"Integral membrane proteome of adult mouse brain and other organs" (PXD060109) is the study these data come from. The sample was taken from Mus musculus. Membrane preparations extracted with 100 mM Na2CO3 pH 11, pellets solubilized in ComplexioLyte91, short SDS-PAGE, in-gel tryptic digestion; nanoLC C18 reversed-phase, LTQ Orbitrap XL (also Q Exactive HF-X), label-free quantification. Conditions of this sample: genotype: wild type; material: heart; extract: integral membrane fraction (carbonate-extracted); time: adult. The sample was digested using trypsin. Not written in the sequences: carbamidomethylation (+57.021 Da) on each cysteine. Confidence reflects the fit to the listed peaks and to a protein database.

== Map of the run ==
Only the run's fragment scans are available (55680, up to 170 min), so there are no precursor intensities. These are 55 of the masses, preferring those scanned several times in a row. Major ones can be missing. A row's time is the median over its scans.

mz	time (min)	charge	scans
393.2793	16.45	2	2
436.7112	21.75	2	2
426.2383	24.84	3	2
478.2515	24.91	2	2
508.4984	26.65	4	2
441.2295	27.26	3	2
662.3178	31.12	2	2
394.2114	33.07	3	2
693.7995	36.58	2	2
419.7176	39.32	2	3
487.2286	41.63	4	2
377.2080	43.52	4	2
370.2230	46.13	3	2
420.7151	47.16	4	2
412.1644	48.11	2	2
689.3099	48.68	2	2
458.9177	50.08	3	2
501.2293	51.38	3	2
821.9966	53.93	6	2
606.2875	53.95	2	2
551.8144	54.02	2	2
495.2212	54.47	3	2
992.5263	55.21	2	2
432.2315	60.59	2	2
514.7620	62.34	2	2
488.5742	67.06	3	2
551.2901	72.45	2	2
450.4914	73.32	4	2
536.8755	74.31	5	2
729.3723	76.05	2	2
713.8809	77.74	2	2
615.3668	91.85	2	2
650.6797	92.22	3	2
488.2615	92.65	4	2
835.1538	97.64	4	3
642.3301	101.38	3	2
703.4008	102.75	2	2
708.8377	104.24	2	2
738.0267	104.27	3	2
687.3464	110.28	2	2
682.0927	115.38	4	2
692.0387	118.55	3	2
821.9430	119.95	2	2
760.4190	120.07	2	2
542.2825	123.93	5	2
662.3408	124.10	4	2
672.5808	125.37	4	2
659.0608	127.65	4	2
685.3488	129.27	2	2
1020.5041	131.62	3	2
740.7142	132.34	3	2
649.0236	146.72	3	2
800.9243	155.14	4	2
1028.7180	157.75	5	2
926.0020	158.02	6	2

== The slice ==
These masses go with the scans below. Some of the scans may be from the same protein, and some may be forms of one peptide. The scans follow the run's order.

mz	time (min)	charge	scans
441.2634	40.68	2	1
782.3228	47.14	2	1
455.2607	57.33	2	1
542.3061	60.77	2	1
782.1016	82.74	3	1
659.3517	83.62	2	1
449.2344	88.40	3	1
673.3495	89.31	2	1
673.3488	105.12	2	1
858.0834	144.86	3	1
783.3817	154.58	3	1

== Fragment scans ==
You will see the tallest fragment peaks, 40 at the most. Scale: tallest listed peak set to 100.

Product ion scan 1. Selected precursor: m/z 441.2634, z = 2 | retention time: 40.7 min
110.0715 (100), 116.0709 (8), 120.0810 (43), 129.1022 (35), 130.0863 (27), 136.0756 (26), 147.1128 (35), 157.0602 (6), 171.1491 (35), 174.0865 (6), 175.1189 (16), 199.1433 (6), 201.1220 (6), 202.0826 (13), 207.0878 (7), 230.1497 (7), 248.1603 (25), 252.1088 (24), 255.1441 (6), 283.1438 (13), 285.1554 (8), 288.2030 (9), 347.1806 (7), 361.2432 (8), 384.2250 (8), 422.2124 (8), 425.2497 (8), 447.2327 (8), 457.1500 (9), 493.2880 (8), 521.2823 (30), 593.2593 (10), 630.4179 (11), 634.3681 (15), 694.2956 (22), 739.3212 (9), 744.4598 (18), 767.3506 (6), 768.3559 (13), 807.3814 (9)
Fragment matches:
m/z 147.1128: y1 +K
m/z 248.1603: y2 +T
m/z 361.2432: y3 +L
m/z 630.4179: y6 +LGV
m/z 744.4598: y7 +N
m/z 252.1088: b2 +HN
m/z 422.2124: b4 +LG
m/z 521.2823: b5 +V
m/z 634.3681: b6 +L
m/z 129.1022: y1-H2O
m/z 130.0863: y1-NH3
m/z 230.1497: y2-H2O
m/z 347.1806: b3-H2O
m/z 493.2880: a5
m/z 285.1554: internal NLG
m/z 384.2250: internal NLGV
m/z 110.0715: imm(H)
What it could be: {"HNLGVLTK": 0.99}
From: H-2 class II histocompatibility antigen, A-B alpha chain (H2-Aa, P14434)

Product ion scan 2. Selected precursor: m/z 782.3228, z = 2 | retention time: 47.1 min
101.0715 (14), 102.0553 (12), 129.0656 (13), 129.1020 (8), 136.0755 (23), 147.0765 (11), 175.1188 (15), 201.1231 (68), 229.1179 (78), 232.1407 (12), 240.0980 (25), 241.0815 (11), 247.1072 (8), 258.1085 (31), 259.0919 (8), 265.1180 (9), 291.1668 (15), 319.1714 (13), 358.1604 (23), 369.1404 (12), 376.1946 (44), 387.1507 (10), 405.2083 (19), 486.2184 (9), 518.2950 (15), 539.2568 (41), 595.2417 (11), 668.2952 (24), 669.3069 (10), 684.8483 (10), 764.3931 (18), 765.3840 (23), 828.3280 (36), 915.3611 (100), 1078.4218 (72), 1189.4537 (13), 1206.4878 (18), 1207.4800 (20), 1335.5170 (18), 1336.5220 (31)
Fragment matches:
m/z 175.1188: y1 +R
m/z 232.1407: y2 +G
m/z 319.1714: y3 +S
m/z 376.1946: y4 +G
m/z 539.2568: y5 +Y
m/z 668.2952: y6 +E
m/z 828.3280: y7 +C
m/z 915.3611: y8 +S
m/z 1078.4218: y9 +Y
m/z 1206.4878: y10 +Q
m/z 1335.5170: y11 +E
m/z 229.1179: b2 +VE
m/z 358.1604: b3 +E
m/z 486.2184: b4 +Q
m/z 1189.4537: y10-NH3
m/z 201.1231: a2
m/z 240.0980: internal EQ-H2O
m/z 241.0815: internal EE-H2O
m/z 258.1085: internal EQ
m/z 259.0919: internal EE
m/z 369.1404: internal EEQ-H2O
m/z 387.1507: internal EEQ
m/z 101.0715: imm(Q)
m/z 102.0553: imm(E)
m/z 136.0755: imm(Y)
What it could be: {"VEEQYSCEYGSGR": 0.99}
From: Solute carrier family 25 member 3 (Slc25a3, G5E902)

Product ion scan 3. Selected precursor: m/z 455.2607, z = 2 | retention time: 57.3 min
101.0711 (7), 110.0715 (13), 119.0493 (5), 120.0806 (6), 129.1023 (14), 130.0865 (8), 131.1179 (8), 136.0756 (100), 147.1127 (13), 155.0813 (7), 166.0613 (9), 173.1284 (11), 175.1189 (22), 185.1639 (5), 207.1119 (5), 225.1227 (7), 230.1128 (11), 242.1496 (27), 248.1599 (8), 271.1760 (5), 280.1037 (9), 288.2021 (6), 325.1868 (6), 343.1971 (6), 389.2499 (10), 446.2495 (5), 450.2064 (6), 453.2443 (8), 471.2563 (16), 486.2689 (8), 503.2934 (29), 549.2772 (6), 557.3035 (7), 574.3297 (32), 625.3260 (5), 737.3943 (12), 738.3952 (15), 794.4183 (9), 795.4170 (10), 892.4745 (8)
Compared with scan 1, this peptide measures about 27.99 Da heavier. Shared peaks include that scan's y1 and y2. Shifted by that mass: that scan's b2 to 280.1037, b4 to 450.2064, b5 to 549.2772.
Fragment matches:
m/z 147.1127: y1 +K
m/z 248.1599: y2 +T
m/z 166.0613: b1 +[Formyl]-H
m/z 280.1037: b2 +N
m/z 450.2064: b4 +LG
m/z 549.2772: b5 +V
m/z 129.1023: y1-H2O
m/z 130.0865: y1-NH3
m/z 110.0715: imm(H)
What it could be: {"[Formyl]-HNLGVLTK": 0.75}
From: H-2 class II histocompatibility antigen, A-B alpha chain (H2-Aa, P14434), if the peptide is right

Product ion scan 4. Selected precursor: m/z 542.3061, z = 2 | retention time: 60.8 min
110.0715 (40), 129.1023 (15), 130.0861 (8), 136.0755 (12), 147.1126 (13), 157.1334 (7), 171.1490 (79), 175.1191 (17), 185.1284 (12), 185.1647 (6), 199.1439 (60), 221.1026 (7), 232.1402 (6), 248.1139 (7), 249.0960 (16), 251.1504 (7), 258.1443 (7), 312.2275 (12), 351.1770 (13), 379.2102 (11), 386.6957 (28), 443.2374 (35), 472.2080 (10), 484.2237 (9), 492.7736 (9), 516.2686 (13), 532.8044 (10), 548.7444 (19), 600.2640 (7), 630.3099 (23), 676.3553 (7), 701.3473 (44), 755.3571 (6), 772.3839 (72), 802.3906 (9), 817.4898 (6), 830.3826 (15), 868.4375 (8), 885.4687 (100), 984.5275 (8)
Fragment matches: none made
What it could be: no confident match

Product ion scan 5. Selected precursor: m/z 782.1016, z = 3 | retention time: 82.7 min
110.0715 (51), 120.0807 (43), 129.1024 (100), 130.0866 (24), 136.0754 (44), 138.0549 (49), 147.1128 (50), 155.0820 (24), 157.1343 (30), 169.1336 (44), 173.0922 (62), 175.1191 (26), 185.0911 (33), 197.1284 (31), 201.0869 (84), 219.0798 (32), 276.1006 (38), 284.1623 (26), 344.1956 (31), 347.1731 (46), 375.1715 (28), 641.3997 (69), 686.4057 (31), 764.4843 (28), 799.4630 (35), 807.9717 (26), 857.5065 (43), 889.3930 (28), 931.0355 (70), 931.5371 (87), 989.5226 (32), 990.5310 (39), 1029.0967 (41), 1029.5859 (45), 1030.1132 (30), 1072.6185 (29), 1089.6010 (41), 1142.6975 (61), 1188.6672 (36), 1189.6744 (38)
Fragment matches:
m/z 147.1128: y1 +K
m/z 641.3997: y6
m/z 1142.6975: y10
m/z 807.9717: y14^2+
m/z 857.5065: y15^2+ +V
m/z 931.0355: y16^2+ +F
m/z 1029.0967: y18^2+ +PV
m/z 1072.6185: y19^2+ +S
m/z 201.0869: b2 +AE
m/z 129.1024: y1-H2O
m/z 130.0866: y1-NH3
m/z 799.4630: y14-NH3^2+
m/z 173.0922: a2
m/z 284.1623: internal SPV
m/z 344.1956: internal PVF
m/z 120.0807: imm(F)
m/z 136.0754: imm(Y)
m/z 931.5371: y16^2+ isotope
What it could be: {"AESPVFVQTDKPIYKPGQIVK": 0.90}
From: Pregnancy zone protein (Pzp, Q61838)

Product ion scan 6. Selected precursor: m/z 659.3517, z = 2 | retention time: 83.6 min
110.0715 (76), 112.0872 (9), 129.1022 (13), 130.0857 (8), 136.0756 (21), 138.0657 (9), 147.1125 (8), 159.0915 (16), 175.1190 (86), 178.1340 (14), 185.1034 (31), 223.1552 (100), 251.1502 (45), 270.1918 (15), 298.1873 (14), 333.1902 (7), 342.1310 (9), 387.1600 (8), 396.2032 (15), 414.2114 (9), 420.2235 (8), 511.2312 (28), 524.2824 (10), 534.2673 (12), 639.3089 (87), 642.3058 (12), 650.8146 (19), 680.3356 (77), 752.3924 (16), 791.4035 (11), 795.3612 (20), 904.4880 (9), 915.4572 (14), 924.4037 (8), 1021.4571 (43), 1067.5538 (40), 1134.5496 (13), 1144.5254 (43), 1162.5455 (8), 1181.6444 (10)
Fragment matches:
m/z 147.1125: y1 +K
m/z 333.1902: y2 +W
m/z 420.2235: y3 +S
m/z 534.2673: y4 +N
m/z 791.4035: y7 +SGI
m/z 396.2032: y7^2+
m/z 904.4880: y8 +L
m/z 1067.5538: y9 +Y
m/z 251.1502: b2 +HI
m/z 414.2114: b3 +Y
m/z 129.1022: y1-H2O
m/z 130.0857: y1-NH3
m/z 223.1552: a2
m/z 110.0715: imm(H)
m/z 136.0756: imm(Y)
m/z 159.0915: imm(W)
What it could be: {"HIYLSGINSWK": 0.99}
From: Carnitine O-palmitoyltransferase 1, muscle isoform (Cpt1b, Q924X2)

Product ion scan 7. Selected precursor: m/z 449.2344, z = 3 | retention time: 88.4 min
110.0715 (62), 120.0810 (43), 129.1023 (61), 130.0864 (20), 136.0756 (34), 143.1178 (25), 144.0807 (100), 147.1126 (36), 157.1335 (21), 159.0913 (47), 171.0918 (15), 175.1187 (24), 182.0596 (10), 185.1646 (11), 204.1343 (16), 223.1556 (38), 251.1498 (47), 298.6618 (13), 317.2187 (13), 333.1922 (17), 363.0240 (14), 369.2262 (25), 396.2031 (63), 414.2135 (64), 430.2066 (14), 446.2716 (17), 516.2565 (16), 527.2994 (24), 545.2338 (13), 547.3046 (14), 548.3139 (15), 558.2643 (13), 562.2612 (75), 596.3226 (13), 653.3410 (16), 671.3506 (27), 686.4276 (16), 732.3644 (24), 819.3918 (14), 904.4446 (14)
Against scan 6, this peptide measures about 27.99 Da heavier. Recurring here: scan 6's b2, b3, y1 and y2. Moved by the same mass: scan 6's y4 to 562.2612, y7 to 819.3918.
Fragment matches:
m/z 147.1126: y1 +K
m/z 333.1922: y2 +W
m/z 562.2612: y4 +NS[Formyl]
m/z 732.3644: y6 +GI
m/z 819.3918: y7 +S
m/z 251.1498: b2 +HI
m/z 414.2135: b3 +Y
m/z 527.2994: b4 +L
m/z 671.3506: b6 +SG
m/z 129.1023: y1-H2O
m/z 130.0864: y1-NH3
m/z 430.2066: y3-H2O
m/z 545.2338: y4-NH3
m/z 396.2031: b3-H2O
m/z 596.3226: b5-H2O
m/z 298.6618: b5-H2O^2+
m/z 653.3410: b6-H2O
m/z 223.1556: a2
m/z 110.0715: imm(H)
m/z 136.0756: imm(Y)
m/z 159.0913: imm(W)
What it could be: {"HIYLSGINS[Formyl]WK": 0.90}
From: Carnitine O-palmitoyltransferase 1, muscle isoform (Cpt1b, Q924X2)

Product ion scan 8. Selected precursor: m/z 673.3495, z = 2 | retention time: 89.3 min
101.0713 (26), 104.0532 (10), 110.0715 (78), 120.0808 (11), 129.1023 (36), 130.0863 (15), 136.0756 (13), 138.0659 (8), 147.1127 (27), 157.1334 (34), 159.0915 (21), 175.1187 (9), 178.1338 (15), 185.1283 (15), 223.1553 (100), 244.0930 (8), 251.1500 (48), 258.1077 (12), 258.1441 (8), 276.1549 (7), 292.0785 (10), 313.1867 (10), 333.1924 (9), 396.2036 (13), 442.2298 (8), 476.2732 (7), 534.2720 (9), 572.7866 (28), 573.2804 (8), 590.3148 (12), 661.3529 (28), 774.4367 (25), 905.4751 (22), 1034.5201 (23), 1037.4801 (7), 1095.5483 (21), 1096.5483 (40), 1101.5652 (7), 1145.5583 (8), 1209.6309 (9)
Fragment matches:
m/z 147.1127: y1 +K
m/z 333.1924: y2 +W
m/z 534.2720: y4 +NS
m/z 1095.5483: y9
m/z 251.1500: b2 +HI
m/z 129.1023: y1-H2O
m/z 130.0863: y1-NH3
m/z 396.2036: b3-H2O
m/z 223.1553: a2
m/z 110.0715: imm(H)
m/z 136.0756: imm(Y)
m/z 159.0915: imm(W)
What it could be: {"HIYLS[Formyl]GINSWK": 0.35}
From: Carnitine O-palmitoyltransferase 1, muscle isoform (Cpt1b, Q924X2), if the peptide is right

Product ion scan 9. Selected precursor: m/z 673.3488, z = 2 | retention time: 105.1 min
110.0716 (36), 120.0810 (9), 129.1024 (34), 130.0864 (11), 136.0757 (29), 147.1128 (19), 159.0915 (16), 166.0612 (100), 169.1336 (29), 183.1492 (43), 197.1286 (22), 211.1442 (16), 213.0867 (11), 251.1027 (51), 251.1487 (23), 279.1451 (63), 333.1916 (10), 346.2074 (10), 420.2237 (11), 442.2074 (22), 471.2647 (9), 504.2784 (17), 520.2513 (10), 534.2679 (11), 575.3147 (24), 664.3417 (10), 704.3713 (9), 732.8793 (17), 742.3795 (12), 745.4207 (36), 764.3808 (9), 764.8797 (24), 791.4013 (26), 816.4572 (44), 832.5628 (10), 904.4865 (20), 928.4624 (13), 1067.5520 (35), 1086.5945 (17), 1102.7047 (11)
Compared with scan 6, the neutral mass is about 27.99 Da heavier. The peaks in common include scan 6's y1, y2, y3, y4, y7, y8 and y9. Shifted by that mass: scan 6's b2 to 279.1451, b3 to 442.2074.
Fragment matches:
m/z 147.1128: y1 +K
m/z 333.1916: y2 +W
m/z 420.2237: y3 +S
m/z 534.2679: y4 +N
m/z 704.3713: y6 +GI
m/z 791.4013: y7 +S
m/z 904.4865: y8 +L
m/z 1067.5520: y9 +Y
m/z 166.0612: b1 +[Formyl]-H
m/z 279.1451: b2 +I
m/z 442.2074: b3 +Y
m/z 129.1024: y1-H2O
m/z 130.0864: y1-NH3
m/z 251.1487: a2
m/z 664.3417: precursor-H2O^2+
m/z 110.0716: imm(H)
m/z 136.0757: imm(Y)
m/z 159.0915: imm(W)
What it could be: {"[Formyl]-HIYLSGINSWK": 0.85}
From: Carnitine O-palmitoyltransferase 1, muscle isoform (Cpt1b, Q924X2)

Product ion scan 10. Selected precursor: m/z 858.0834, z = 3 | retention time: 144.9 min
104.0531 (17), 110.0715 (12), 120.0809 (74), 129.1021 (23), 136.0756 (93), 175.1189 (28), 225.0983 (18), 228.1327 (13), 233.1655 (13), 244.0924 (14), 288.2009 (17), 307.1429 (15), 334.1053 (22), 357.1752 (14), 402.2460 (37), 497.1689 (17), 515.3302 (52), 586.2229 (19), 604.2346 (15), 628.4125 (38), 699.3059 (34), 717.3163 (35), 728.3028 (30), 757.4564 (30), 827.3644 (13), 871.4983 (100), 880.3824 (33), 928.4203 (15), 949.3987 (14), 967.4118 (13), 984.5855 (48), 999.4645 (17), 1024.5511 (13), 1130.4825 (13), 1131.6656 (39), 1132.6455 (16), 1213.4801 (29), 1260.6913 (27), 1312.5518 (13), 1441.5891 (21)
Fragment matches:
m/z 175.1189: y1 +R
m/z 288.2009: y2 +I
m/z 402.2460: y3 +N
m/z 515.3302: y4 +L
m/z 628.4125: y5 +I
m/z 757.4564: y6 +E
m/z 871.4983: y7 +N
m/z 984.5855: y8 +I
m/z 1260.6913: y10 +EF
m/z 225.0983: b2 +SH
m/z 604.2346: b5 +DYT
m/z 717.3163: b6 +I
m/z 880.3824: b7 +Y
m/z 967.4118: b8 +S
m/z 1213.4801: b10 +MD
m/z 1312.5518: b11 +V
m/z 1441.5891: b12 +E
m/z 586.2229: b5-H2O
m/z 699.3059: b6-H2O
m/z 949.3987: b8-H2O
m/z 228.1327: internal IN
m/z 244.0924: internal NE
m/z 334.1053: internal SMD
m/z 357.1752: internal INE
m/z 497.1689: internal YSMD
m/z 104.0531: imm(M)
m/z 110.0715: imm(H)
m/z 120.0809: imm(F)
m/z 136.0756: imm(Y)
What it could be: {"SHDYTIYSMDVEFINEILNIR": 0.99}
From: Uncharacterized protein (2310061I04Rik, Q3UM69)

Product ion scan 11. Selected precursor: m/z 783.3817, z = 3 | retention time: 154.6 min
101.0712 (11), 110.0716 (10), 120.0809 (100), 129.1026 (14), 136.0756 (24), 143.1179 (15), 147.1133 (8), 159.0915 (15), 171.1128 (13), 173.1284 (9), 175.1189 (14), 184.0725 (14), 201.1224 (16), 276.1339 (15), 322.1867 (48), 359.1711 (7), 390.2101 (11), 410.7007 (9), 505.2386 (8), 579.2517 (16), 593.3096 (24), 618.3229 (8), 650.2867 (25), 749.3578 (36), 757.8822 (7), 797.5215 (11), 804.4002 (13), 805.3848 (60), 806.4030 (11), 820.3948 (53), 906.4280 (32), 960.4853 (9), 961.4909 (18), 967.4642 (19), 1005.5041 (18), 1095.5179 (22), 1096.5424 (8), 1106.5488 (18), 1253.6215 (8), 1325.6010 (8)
Fragment matches:
m/z 175.1189: y1 +R
m/z 322.1867: y2 +F
m/z 593.3096: y5 +GVD
m/z 805.3848: y7 +PD
m/z 906.4280: y8 +T
m/z 1005.5041: y9 +V
m/z 1106.5488: y10 +T
m/z 1253.6215: y11 +F
m/z 579.2517: b5
m/z 650.2867: b6 +A
m/z 749.3578: b7 +V
m/z 820.3948: b8 +A
m/z 410.7007: b8^2+
m/z 967.4642: b9 +F
m/z 1095.5179: b10 +Q
m/z 143.1179: internal AV-CO
m/z 171.1128: internal AV
m/z 173.1284: internal TV-CO
m/z 201.1224: internal TV
m/z 276.1339: internal FQ
m/z 101.0712: imm(Q)
m/z 110.0716: imm(H)
m/z 120.0809: imm(F)
What it could be: {"[Acetyl]-AEAHQAVAFQFTVTPDGVDFR": 0.99}
From: Carnitine O-palmitoyltransferase 1, muscle isoform (Cpt1b, Q924X2)

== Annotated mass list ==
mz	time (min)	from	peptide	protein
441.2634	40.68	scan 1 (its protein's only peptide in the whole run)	HNLGVLTK	H2-Aa (rests on one peptide)
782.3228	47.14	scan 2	VEEQYSCEYGSGR	Slc25a3
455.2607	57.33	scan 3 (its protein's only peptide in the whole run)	[Formyl]-HNLGVLTK (uncertain)	H2-Aa, if the peptide is right (rests on one peptide)
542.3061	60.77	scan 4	unknown	-
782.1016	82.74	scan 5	AESPVFVQTDKPIYKPGQIVK	Pzp
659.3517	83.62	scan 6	HIYLSGINSWK	Cpt1b
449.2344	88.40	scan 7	HIYLSGINS[Formyl]WK	Cpt1b
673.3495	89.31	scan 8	HIYLS[Formyl]GINSWK (only a guess)	Cpt1b, if the peptide is right
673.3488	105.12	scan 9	[Formyl]-HIYLSGINSWK	Cpt1b
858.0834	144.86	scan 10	SHDYTIYSMDVEFINEILNIR	Uncharacterized protein (Q3UM69)
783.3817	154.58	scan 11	[Acetyl]-AEAHQAVAFQFTVTPDGVDFR	Cpt1b

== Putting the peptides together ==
- Scans 6, 7, 9 and 11: 2 peptides of Carnitine O-palmitoyltransferase 1, muscle isoform (Cpt1b, Q924X2). These scans cover residues 2-22 and 30-40 of its 772 residues. Scan 8 may belong here too.